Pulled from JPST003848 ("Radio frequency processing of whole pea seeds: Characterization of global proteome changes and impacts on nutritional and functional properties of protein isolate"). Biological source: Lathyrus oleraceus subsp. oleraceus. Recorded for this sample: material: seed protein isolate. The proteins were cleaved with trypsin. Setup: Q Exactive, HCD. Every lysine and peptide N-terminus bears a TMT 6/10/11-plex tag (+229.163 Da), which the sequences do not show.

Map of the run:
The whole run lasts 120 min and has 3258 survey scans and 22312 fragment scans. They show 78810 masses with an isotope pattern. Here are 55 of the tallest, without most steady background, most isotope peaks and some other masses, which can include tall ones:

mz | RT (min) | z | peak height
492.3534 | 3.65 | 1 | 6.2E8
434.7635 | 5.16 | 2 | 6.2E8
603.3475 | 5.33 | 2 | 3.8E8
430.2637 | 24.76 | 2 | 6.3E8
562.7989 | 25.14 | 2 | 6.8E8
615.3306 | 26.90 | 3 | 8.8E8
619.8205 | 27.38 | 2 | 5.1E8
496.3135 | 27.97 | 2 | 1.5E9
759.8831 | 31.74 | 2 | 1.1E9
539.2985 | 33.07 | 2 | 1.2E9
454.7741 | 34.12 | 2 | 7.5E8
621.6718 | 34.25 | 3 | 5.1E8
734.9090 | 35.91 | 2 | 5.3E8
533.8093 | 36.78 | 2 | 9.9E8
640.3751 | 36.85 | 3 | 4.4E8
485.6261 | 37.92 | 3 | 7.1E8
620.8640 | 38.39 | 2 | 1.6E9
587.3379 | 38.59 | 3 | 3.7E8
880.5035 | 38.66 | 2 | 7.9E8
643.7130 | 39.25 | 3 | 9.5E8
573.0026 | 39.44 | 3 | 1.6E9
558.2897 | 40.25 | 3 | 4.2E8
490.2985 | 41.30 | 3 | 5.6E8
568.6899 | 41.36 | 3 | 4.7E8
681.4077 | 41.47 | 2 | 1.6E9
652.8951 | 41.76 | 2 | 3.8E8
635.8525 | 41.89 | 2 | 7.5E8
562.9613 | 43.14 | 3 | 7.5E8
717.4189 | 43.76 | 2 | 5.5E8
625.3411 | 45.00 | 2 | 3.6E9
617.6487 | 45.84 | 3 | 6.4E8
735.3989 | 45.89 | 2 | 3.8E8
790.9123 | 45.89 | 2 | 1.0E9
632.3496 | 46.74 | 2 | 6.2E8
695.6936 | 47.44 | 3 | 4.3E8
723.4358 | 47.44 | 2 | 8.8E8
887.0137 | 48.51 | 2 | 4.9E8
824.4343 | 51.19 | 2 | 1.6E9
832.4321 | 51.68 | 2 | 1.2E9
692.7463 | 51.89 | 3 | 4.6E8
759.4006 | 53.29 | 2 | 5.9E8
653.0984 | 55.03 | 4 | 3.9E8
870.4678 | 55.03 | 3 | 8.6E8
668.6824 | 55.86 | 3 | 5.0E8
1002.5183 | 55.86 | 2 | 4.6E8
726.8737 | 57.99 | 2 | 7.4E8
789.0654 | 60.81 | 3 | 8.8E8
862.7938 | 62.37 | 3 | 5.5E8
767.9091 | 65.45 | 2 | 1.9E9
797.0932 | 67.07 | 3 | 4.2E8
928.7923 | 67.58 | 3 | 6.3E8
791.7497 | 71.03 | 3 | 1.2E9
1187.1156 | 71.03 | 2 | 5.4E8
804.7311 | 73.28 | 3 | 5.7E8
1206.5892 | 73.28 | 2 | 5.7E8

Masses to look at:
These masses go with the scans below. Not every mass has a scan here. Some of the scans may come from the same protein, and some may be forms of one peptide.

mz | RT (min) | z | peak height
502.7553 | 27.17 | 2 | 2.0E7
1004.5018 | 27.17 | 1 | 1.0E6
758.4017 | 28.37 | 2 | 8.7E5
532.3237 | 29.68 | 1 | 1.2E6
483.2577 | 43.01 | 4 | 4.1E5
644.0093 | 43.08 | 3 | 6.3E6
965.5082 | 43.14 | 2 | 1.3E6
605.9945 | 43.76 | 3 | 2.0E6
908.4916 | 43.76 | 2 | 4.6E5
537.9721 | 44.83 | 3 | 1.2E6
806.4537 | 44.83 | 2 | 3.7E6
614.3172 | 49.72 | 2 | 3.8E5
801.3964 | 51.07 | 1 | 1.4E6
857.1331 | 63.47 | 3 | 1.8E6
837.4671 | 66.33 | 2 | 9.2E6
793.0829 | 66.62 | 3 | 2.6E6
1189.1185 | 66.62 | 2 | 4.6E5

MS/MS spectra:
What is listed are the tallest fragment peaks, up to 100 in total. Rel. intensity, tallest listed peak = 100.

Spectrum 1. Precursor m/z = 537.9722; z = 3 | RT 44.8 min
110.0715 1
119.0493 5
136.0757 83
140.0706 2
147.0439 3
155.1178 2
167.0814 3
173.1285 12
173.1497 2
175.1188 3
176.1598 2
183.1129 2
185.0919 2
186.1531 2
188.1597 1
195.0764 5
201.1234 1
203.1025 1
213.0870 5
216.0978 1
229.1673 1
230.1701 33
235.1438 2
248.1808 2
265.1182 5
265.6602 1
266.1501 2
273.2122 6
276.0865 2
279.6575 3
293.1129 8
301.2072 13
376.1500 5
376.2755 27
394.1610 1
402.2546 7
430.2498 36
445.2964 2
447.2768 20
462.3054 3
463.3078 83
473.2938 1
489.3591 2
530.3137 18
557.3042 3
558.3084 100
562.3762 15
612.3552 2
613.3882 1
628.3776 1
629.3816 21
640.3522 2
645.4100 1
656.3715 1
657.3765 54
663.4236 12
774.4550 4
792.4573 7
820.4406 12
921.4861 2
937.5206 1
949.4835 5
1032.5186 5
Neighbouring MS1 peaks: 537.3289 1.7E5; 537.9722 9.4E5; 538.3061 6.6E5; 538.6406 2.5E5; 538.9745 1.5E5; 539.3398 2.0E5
What it could be:
  AEQVYETVSK - confident
Protein: HMA domain-containing protein (KIW84_062927, A0A9D5A453)
Peaks accounted for: 136.08 is immonium Y; 173.13 is int(TV-CO); 183.11 is int(TV-H2O); 201.12 is int(TV); 230.17 is intact tag; 265.12 is int(YE-CO); 273.21 is a1; 293.11 is int(YE); 301.21 is b1; 376.15 is int(YET-H2O); 376.28 is y1; 394.16 is int(YET); 402.25 is a2; 430.25 is b2; 445.30 is y2-H2O; 463.31 is y2; 530.31 is a3; 558.31 is b3; 562.38 is y3; 629.38 is a4; 640.35 is b4-NH3; 645.41 is y4-H2O; 657.38 is b4; 663.42 is y4; 774.46 is y5-H2O; 820.44 is b5; 921.49 is a6; 937.52 is y6-H2O; 949.48 is b6; 1032.52 is b7-H2O

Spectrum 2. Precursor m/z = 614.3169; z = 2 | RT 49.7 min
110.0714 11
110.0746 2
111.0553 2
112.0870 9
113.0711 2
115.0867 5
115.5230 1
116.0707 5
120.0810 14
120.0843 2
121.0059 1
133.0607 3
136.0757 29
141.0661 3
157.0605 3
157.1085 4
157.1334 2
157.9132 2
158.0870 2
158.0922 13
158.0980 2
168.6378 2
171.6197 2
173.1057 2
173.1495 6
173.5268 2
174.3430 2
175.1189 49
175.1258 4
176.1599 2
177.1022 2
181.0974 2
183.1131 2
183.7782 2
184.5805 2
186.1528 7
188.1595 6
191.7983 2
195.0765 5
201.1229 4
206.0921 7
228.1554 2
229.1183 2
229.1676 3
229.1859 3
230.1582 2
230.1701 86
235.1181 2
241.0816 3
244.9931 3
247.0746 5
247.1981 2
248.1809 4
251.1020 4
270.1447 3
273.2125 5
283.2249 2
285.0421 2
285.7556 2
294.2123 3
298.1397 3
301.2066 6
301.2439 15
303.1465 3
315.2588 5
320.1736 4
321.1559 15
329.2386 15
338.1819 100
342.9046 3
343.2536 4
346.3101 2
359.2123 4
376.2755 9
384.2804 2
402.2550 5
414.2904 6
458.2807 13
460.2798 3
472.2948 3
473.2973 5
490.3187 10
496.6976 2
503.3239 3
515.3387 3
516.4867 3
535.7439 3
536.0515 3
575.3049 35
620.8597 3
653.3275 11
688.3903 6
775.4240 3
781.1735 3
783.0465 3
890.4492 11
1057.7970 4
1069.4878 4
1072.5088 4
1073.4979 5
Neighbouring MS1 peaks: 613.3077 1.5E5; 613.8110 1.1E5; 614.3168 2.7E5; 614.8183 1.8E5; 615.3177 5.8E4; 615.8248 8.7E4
What it could be:
  VMDLSDYR - confident
Protein: Nucleolar protein 56 (KIW84_042020, A0A9D5AQ24)
Peaks accounted for: 112.09 is immonium R-NH3; 136.08 is immonium Y; 157.11 is y1-H2O; 158.09 is y1-NH3; 175.12 is y1; 183.11 is int(LS-H2O); 201.12 is int(LS); 229.12 is int(DL); 230.17 is intact tag; 247.07 is int(MD); 301.24 is a1; 320.17 is y2-H2O; 321.16 is y2-NH3; 329.24 is b1; 338.18 is y2; 460.28 is b2; 575.30 is b3; 653.33 is y5; 688.39 is b4; 775.42 is b5; 890.45 is b6

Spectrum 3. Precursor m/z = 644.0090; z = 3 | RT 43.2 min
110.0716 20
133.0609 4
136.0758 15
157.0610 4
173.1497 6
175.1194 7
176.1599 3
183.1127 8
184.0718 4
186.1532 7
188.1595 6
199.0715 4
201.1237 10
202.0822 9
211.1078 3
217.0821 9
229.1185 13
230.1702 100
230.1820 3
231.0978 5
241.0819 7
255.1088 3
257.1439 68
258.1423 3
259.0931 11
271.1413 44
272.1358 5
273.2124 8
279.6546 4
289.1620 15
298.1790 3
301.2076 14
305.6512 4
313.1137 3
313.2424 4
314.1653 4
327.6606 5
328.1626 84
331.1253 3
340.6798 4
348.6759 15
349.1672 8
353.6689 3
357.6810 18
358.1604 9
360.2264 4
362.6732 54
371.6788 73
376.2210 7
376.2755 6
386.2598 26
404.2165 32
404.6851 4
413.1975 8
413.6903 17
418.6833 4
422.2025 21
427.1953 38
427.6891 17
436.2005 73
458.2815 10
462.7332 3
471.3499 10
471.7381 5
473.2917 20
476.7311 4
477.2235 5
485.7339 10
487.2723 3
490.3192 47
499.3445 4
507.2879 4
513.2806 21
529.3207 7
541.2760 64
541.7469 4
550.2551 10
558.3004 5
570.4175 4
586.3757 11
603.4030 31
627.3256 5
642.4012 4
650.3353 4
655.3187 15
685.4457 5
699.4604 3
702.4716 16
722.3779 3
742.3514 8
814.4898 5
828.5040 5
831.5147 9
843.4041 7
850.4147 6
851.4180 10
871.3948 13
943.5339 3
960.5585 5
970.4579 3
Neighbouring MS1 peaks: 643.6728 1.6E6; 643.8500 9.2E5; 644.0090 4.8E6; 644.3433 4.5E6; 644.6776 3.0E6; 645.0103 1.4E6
What it could be:
  ACHNSEVEEVIKN - confident
Protein: Seed trypsin/chymotrypsin inhibitor TI5-72 (TI572, Q41066) (or a close relative)
Peaks accounted for: 110.07 is immonium H; 133.06 is y1; 184.07 is int(NS-H2O); 199.07 is int(SE-H2O); 201.12 is int(EV-CO); 202.08 is int(NS); 211.11 is int(EV-H2O); 217.08 is int(SE); 229.12 is int(EV); 230.17 is intact tag; 231.10 is int(EE-CO); 241.08 is int(EE-H2O); 259.09 is int(EE); 271.14 is b3^2+; 273.21 is a1; 301.21 is b1; 313.11 is int(NSE-H2O); 328.16 is b4^2+; 331.13 is int(NSE); 358.16 is int(EVE); 362.67 is b5-H2O^2+; 371.68 is b5^2+; 376.22 is a2; 404.22 is b2; 427.20 is b6-H2O^2+; 427.69 is b6-NH3^2+; 436.20 is b6^2+; 471.35 is int(IK); 473.29 is y2-NH3; 476.73 is b7-H2O^2+; 477.22 is b7-NH3^2+; 485.73 is b7^2+; 490.32 is y2; 513.28 is a3; 541.28 is b3; 541.75 is b8-NH3^2+; 550.26 is b8^2+; 570.42 is int(VIK); 586.38 is y3-NH3; 603.40 is y3; 627.33 is a4; 655.32 is b4; 685.45 is y4-NH3; 699.46 is int(EVIK); 702.47 is y4; 742.35 is b5; 814.49 is y5-NH3; 831.51 is y5; 843.40 is a6; 871.39 is b6; 943.53 is y6-NH3; 960.56 is y6; 970.46 is b7

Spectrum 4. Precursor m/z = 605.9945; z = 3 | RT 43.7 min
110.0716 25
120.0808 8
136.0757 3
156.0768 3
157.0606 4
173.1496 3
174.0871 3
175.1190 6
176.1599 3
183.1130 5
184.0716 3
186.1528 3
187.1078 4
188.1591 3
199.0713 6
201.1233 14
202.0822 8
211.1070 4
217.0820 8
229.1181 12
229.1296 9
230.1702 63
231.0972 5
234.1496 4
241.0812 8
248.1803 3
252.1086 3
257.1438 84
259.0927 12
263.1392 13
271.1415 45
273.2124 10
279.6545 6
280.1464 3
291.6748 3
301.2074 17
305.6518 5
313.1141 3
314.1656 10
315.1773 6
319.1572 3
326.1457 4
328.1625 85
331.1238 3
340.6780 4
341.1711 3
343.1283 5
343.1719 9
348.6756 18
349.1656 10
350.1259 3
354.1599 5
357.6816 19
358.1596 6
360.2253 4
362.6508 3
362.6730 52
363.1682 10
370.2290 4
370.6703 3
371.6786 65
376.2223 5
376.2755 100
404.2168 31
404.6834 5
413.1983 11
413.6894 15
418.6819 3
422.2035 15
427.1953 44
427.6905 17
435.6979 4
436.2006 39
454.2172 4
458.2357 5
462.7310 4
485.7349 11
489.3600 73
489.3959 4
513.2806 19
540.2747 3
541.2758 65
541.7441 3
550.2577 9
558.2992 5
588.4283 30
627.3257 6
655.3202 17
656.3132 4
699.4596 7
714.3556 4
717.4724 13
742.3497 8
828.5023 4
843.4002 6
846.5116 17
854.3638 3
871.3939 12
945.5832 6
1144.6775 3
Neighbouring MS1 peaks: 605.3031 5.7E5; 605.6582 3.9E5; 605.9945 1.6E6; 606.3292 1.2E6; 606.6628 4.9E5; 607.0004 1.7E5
Compared with scan 3, the neutral mass is about 114.04 Da lighter. The peaks in common include that scan's b4, b4^2+, b5, b5^2+, b6, b6^2+, b7^2+ and b8^2+. Moved by the same mass: that scan's y2 to 376.28 (y1 here), y3 to 489.36 (y2 here), y4 to 588.43 (y3 here), y5 to 717.47 (y4 here), y6 to 846.51 (y5 here).
What it could be:
  ACHNSEVEEVIK - confident
Protein: Seed trypsin/chymotrypsin inhibitor TI5-72 (TI572, Q41066) (or a close relative)
Peaks accounted for: 110.07 is immonium H; 174.09 is int(NS-CO); 184.07 is int(NS-H2O); 199.07 is int(SE-H2O); 201.12 is int(EV-CO); 202.08 is int(NS); 211.11 is int(EV-H2O); 217.08 is int(SE); 229.12 is int(EV); 230.17 is intact tag; 231.10 is int(EE-CO); 241.08 is int(EE-H2O); 252.11 is int(HN); 259.09 is int(EE); 271.14 is b3^2+; 273.21 is a1; 301.21 is b1; 313.11 is int(NSE-H2O); 319.16 is b4-H2O^2+; 328.16 is b4^2+; 331.12 is int(NSE); 358.16 is int(EVE); 362.67 is b5-H2O^2+; 363.17 is b5-NH3^2+; 371.68 is b5^2+; 376.22 is a2; 376.28 is y1; 404.22 is b2; 427.20 is b6-H2O^2+; 427.69 is b6-NH3^2+; 436.20 is b6^2+; 485.73 is b7^2+; 489.36 is y2; 513.28 is a3; 541.28 is b3; 541.74 is b8-NH3^2+; 550.26 is b8^2+; 588.43 is y3; 627.33 is a4; 655.32 is b4; 699.46 is y4-H2O; 714.36 is a5; 717.47 is y4; 742.35 is b5; 828.50 is y5-H2O; 843.40 is a6; 846.51 is y5; 854.36 is b6-NH3; 871.39 is b6; 945.58 is y6

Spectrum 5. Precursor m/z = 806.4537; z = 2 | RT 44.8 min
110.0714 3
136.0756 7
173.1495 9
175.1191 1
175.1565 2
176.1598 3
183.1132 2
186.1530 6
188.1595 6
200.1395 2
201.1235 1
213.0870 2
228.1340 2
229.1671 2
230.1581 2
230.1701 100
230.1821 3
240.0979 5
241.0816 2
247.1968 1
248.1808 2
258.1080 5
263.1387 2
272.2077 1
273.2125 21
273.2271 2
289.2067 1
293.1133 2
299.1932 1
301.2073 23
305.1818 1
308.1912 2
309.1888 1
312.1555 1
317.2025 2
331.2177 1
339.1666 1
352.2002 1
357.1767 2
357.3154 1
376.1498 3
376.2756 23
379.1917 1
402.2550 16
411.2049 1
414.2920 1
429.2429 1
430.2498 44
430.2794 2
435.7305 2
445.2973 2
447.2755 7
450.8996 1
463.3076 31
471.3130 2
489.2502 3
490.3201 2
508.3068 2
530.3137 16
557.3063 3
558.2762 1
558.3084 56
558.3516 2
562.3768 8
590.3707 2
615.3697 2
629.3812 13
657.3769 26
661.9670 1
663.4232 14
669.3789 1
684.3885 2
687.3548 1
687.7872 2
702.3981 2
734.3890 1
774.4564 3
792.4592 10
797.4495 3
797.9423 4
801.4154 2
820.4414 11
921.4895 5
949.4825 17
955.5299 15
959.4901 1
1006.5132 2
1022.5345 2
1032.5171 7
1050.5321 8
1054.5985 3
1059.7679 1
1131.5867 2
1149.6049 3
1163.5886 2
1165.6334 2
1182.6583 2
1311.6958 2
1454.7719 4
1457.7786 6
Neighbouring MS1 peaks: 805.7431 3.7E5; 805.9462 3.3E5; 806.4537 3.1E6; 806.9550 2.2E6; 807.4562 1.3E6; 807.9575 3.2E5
Same neutral mass as scan 1, in a different charge state and at about the same time. Recurring here: scan 1's b3, b4, b5, b6, y1, y2, y3 and y4.
What it could be:
  AEQVYETVSK - confident
Protein: HMA domain-containing protein (KIW84_062927, A0A9D5A453)
Peaks accounted for: 136.08 is immonium Y; 183.11 is int(TV-H2O); 200.14 is int(QV-CO); 201.12 is int(TV); 228.13 is int(QV); 230.17 is intact tag; 240.10 is int(EQ-H2O); 258.11 is int(EQ); 263.14 is int(VY); 273.21 is a1; 293.11 is int(YE); 301.21 is b1; 339.17 is int(EQV-H2O); 357.18 is int(EQV); 376.28 is y1; 402.26 is a2; 430.25 is b2; 445.30 is y2-H2O; 463.31 is y2; 530.31 is a3; 558.31 is b3; 562.38 is y3; 629.38 is a4; 657.38 is b4; 663.42 is y4; 774.46 is y5-H2O; 792.46 is y5; 797.45 is precursor-H2O^2+; 797.94 is precursor-NH3^2+; 820.44 is b5; 921.49 is a6; 949.48 is b6; 955.53 is y6; 1022.53 is a7; 1032.52 is b7-H2O; 1050.53 is b7; 1054.60 is y7; 1131.59 is b8-H2O; 1149.60 is b8; 1165.63 is y8-NH3; 1182.66 is y8; 1311.70 is y9

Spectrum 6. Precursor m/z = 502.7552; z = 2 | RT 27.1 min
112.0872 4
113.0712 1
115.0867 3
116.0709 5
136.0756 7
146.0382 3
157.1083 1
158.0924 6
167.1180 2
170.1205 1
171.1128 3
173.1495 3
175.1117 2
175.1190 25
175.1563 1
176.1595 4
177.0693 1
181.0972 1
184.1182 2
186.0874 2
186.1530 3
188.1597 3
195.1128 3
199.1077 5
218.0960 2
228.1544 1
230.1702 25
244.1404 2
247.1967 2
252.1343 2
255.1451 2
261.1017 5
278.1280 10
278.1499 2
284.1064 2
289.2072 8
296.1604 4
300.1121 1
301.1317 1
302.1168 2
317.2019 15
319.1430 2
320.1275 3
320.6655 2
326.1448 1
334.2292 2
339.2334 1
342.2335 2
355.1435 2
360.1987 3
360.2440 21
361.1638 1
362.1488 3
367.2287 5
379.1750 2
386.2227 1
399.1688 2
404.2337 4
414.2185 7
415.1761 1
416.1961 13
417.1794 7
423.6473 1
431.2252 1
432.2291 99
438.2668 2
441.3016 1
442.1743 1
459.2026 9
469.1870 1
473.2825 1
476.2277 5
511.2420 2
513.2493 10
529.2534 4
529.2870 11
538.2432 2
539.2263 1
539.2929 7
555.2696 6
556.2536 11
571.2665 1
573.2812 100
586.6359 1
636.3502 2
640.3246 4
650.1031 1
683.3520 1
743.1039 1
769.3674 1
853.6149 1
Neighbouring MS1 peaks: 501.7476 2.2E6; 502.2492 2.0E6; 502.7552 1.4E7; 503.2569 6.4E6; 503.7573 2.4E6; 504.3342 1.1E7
What it could be:
  SDPPTCR - confident
Protein: Seed trypsin/chymotrypsin inhibitor TI5-72 (TI572, Q41066)
Peaks accounted for: 112.09 is immonium R-NH3; 157.11 is y1-H2O; 158.09 is y1-NH3; 167.12 is int(PP-CO); 171.11 is int(PT-CO); 175.12 is y1; 181.10 is int(PT-H2O); 195.11 is int(PP); 199.11 is int(PT); 230.17 is intact tag; 261.10 is y2-NH3; 278.13 is y2; 278.15 is int(PPT-H2O); 284.11 is int(PTC-H2O); 289.21 is a1; 296.16 is int(PPT); 302.12 is int(PTC); 317.20 is b1; 361.16 is y3-H2O; 362.15 is y3-NH3; 379.18 is y3; 399.17 is int(PPTC); 404.23 is a2; 414.22 is b2-H2O; 432.23 is b2; 459.20 is y4-NH3; 476.23 is y4; 529.29 is b3; 555.27 is y5-H2O; 556.25 is y5-NH3; 573.28 is y5

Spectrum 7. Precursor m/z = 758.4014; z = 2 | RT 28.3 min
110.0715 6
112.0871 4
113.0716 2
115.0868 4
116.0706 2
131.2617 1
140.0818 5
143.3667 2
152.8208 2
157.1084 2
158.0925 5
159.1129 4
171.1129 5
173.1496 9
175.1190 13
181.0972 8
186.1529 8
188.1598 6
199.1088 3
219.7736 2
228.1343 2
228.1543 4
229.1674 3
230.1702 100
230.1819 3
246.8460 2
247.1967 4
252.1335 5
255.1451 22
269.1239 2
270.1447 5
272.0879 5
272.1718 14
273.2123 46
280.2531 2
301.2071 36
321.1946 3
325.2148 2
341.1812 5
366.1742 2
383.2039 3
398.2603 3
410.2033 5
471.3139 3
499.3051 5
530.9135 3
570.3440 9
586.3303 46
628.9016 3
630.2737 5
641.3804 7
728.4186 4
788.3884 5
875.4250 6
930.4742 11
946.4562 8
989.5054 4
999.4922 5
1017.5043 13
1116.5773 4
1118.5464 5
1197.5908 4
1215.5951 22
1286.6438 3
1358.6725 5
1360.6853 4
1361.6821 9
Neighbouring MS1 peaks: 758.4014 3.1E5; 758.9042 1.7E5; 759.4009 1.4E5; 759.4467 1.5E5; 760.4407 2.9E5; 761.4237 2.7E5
What it could be:
  APTAASSDSVQPR - confident
Protein: Aspartate transaminase aat1 (KIW84_020062, A0A9D4Y404)
Peaks accounted for: 112.09 is immonium R-NH3; 157.11 is y1-H2O; 158.09 is y1-NH3; 171.11 is int(PT-CO); 175.12 is y1; 181.10 is int(PT-H2O); 199.11 is int(PT); 228.13 is int(VQ); 230.17 is intact tag; 252.13 is int(PTA-H2O); 255.15 is y2-NH3; 270.14 is int(PTA); 272.17 is y2; 273.21 is a1; 301.21 is b1; 341.18 is int(PTAA); 383.20 is y3-NH3; 398.26 is b2; 471.31 is a3; 499.31 is b3; 570.34 is b4; 586.33 is y5; 641.38 is b5; 728.42 is b6; 788.39 is y7; 875.43 is y8; 930.47 is b8; 946.46 is y9; 989.51 is a9; 999.49 is b9-H2O; 1017.50 is b9; 1116.58 is b10; 1118.55 is y11; 1197.59 is y12-H2O; 1215.60 is y12

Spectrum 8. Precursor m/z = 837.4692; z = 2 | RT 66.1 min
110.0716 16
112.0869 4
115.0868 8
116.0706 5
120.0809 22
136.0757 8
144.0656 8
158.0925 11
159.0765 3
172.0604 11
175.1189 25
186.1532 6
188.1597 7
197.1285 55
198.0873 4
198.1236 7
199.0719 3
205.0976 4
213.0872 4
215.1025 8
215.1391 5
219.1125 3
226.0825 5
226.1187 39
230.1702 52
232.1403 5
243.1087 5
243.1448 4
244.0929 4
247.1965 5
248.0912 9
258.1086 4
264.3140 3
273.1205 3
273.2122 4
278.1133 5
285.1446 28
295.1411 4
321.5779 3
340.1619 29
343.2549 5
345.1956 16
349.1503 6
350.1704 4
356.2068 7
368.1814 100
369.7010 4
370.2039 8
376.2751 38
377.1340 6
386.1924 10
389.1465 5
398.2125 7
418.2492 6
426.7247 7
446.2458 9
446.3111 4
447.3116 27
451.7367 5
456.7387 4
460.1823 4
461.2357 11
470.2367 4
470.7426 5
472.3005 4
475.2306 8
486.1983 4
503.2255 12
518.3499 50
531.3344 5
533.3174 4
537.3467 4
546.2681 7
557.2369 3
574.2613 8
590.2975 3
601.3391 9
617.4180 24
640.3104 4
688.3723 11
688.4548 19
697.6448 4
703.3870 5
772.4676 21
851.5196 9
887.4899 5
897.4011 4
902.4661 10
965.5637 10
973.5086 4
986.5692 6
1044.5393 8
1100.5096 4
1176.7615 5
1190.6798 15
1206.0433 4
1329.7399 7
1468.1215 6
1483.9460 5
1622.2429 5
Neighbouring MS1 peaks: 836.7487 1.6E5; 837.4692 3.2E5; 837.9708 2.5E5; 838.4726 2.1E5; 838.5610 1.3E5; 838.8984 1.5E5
What it could be:
  DTLEVDAALIATGR - probable
Protein: dihydrolipoyl dehydrogenase (KIW84_040884, A0A9D4X8H0)
Peaks accounted for: 112.09 is immonium R-NH3; 158.09 is y1-NH3; 175.12 is y1; 230.17 is intact tag; 232.14 is y2; 345.20 is b1; 418.25 is a2; 446.25 is b2; 531.33 is a3; 688.37 is b4; 772.47 is y8; 887.49 is y9; 902.47 is b6; 973.51 is b7; 986.57 is y10; 1044.54 is b8; 1329.74 is y13

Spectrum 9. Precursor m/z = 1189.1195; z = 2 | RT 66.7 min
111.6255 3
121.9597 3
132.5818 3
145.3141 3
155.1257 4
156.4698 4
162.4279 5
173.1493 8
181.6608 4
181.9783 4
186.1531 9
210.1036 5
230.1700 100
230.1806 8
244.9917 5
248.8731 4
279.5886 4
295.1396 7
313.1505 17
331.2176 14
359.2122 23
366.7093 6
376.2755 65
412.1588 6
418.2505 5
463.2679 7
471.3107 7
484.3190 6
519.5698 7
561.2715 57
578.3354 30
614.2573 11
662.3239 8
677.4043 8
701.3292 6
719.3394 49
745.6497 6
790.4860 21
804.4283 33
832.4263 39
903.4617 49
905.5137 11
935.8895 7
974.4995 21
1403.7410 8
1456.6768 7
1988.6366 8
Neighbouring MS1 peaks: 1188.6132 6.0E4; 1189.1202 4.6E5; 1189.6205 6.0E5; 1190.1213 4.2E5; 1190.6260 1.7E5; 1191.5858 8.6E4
What it could be:
  ESDTGLAAPSQWDLVSDK - confident
Protein: 26S proteasome regulatory subunit 7 (KIW84_045619, A0A9D4XKM9)
Peaks accounted for: 230.17 is intact tag; 295.14 is int(PSQ-H2O); 313.15 is int(PSQ); 331.22 is a1; 359.21 is b1; 376.28 is y1; 418.25 is a2; 561.27 is b3; 578.34 is y3; 614.26 is int(PSQWD); 662.32 is b4; 677.40 is y4; 701.33 is b5-H2O; 719.34 is b5; 790.49 is y5; 804.43 is a6; 832.43 is b6; 903.46 is b7; 905.51 is y6; 974.50 is b8; 1403.74 is y10

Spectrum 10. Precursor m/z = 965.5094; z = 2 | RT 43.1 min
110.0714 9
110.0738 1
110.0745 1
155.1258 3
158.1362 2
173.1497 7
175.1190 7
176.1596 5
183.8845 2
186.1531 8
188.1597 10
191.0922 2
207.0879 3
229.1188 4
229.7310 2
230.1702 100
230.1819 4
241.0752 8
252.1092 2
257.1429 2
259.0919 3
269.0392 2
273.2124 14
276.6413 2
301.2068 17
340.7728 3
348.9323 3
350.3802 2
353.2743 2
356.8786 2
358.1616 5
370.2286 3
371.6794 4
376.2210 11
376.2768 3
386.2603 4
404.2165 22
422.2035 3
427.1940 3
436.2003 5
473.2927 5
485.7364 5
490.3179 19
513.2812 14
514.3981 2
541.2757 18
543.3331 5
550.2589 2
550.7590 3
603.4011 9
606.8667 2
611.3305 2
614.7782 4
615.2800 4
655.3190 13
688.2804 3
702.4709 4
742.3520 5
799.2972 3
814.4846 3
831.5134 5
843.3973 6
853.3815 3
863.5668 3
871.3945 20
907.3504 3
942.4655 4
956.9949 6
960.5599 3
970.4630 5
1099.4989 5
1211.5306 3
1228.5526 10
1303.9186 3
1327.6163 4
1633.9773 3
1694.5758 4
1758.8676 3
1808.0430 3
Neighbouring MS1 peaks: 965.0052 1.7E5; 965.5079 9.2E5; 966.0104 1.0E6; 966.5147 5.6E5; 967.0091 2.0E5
The same neutral mass as scan 3, at another charge and at about the same time. Recurring here: that scan's b7, b7^2+, b8^2+, y2, y3, y4, y5 and y6.
What it could be:
  ACHNSEVEEVIKN - confident
Protein: Seed trypsin/chymotrypsin inhibitor TI5-72 (TI572, Q41066) (or a close relative)
Peaks accounted for: 110.07 is immonium H; 229.12 is int(EV); 230.17 is intact tag; 241.08 is int(CH); 252.11 is int(HN); 259.09 is int(EE); 273.21 is a1; 301.21 is b1; 358.16 is int(EVE); 376.22 is a2; 404.22 is b2; 427.19 is b6-H2O^2+; 436.20 is b6^2+; 473.29 is y2-NH3; 485.74 is b7^2+; 490.32 is y2; 513.28 is a3; 541.28 is b3; 550.26 is b8^2+; 550.76 is b8^2+ 13C; 603.40 is y3; 614.78 is b9^2+; 615.28 is b9^2+ 13C; 655.32 is b4; 702.47 is y4; 742.35 is b5; 814.48 is y5-NH3; 831.51 is y5; 843.40 is a6; 853.38 is b6-H2O; 871.39 is b6; 942.47 is a7; 956.99 is precursor-NH3^2+; 960.56 is y6; 970.46 is b7; 1099.50 is b8; 1211.53 is b9-NH3; 1228.55 is b9; 1327.62 is b10

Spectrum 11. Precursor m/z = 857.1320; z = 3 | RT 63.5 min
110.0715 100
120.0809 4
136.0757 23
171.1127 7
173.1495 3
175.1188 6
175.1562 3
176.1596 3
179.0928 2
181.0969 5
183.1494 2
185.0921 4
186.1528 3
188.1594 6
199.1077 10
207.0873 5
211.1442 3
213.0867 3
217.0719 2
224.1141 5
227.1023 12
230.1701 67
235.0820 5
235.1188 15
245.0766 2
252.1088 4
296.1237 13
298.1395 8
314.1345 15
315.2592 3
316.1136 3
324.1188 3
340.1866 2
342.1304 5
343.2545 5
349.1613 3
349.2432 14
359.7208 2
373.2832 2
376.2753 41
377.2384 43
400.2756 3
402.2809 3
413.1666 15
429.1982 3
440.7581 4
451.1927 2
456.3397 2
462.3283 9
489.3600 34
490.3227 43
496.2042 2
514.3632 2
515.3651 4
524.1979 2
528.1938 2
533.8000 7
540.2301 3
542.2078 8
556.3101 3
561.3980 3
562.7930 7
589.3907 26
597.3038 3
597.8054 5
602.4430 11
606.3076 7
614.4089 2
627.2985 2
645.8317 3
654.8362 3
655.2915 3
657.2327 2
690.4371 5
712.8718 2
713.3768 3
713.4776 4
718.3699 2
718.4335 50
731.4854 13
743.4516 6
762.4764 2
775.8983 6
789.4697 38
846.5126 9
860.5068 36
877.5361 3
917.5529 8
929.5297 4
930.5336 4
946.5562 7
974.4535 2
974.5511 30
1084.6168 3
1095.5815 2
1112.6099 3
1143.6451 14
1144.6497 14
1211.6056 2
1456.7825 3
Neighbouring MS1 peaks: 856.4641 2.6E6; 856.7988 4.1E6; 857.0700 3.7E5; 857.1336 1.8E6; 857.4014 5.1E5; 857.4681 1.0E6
What it could be:
  FIVEAANHPTDPEADEILK selected as M+2 - confident
Protein: Glutamate dehydrogenase (KIW84_032986, A0A9D4XVG4)
Peaks accounted for: 110.07 is immonium H; 120.08 is immonium F; 171.11 is int(PT-CO); 181.10 is int(PT-H2O); 185.09 is int(DP-CO); 199.11 is int(PT); 213.09 is int(DP); 224.11 is int(NH-CO); 227.10 is int(PE); 230.17 is intact tag; 235.12 is int(HP); 245.08 is int(DE); 252.11 is int(NH); 296.12 is int(PTD-H2O); 298.14 is int(PEA); 314.13 is int(PTD); 316.11 is int(EAD); 324.12 is int(DPE-H2O); 342.13 is int(DPE); 349.16 is int(NHP); 349.24 is a1; 376.28 is y1; 377.24 is b1; 413.17 is int(DPEA); 429.20 is int(ADEI); 451.19 is int(HPTD); 462.33 is a2; 489.36 is y2; 490.32 is b2; 540.23 is int(PTDPE); 542.21 is int(PEADE); 556.31 is b8^2+; 561.40 is a3; 589.39 is b3; 602.44 is y3; 655.29 is int(PEADEI); 690.44 is a4; 712.87 is b11^2+; 713.38 is b11^2+ 13C; 713.48 is y4-H2O; 718.43 is b4; 731.49 is y4; 789.47 is b5; 846.51 is y5; 860.51 is b6; 917.55 is y6; 946.56 is a7; 974.55 is b7; 1143.65 is y8; 1144.65 is y8 13C; 1456.78 is y11

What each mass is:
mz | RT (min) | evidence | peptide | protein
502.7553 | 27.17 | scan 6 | SDPPTCR | TI572
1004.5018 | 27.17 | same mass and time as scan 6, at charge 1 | SDPPTCR | TI572
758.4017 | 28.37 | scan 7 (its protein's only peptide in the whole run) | APTAASSDSVQPR | Aspartate transaminase aat1 (A0A9D4Y404) (rests on one peptide)
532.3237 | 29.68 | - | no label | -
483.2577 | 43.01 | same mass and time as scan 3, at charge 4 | ACHNSEVEEVIKN | TI572 (or a close relative)
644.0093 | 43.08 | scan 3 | ACHNSEVEEVIKN | TI572 (or a close relative)
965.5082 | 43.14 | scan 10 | ACHNSEVEEVIKN | TI572 (or a close relative)
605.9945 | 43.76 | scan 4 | ACHNSEVEEVIK | TI572 (or a close relative)
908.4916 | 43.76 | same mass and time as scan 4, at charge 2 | ACHNSEVEEVIK | TI572 (or a close relative)
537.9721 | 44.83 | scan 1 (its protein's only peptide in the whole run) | AEQVYETVSK | HMA domain-containing protein (A0A9D5A453) (rests on one peptide)
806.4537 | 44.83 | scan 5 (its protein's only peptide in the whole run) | AEQVYETVSK | HMA domain-containing protein (A0A9D5A453) (rests on one peptide)
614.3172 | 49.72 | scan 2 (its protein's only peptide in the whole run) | VMDLSDYR | Nucleolar protein 56 (A0A9D5AQ24) (rests on one peptide)
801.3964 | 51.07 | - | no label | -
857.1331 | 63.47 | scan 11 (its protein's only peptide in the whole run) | FIVEAANHPTDPEADEILK selected as M+2 | Glutamate dehydrogenase (A0A9D4XVG4) (rests on one peptide)
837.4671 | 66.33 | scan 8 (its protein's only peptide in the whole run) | DTLEVDAALIATGR | dihydrolipoyl dehydrogenase (A0A9D4X8H0) (rests on one peptide)
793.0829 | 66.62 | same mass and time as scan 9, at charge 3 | ESDTGLAAPSQWDLVSDK | 26S proteasome regulatory subunit 7 (A0A9D4XKM9)
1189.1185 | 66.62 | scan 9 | ESDTGLAAPSQWDLVSDK | 26S proteasome regulatory subunit 7 (A0A9D4XKM9)

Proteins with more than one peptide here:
- Scans 3, 4, 6 and 10: 3 peptides of Seed trypsin/chymotrypsin inhibitor TI5-72 (TI572, Q41066). These scans cover residues 59-65 and 102-114 of its 114 residues. 2 of the peptides could also come from a close relative.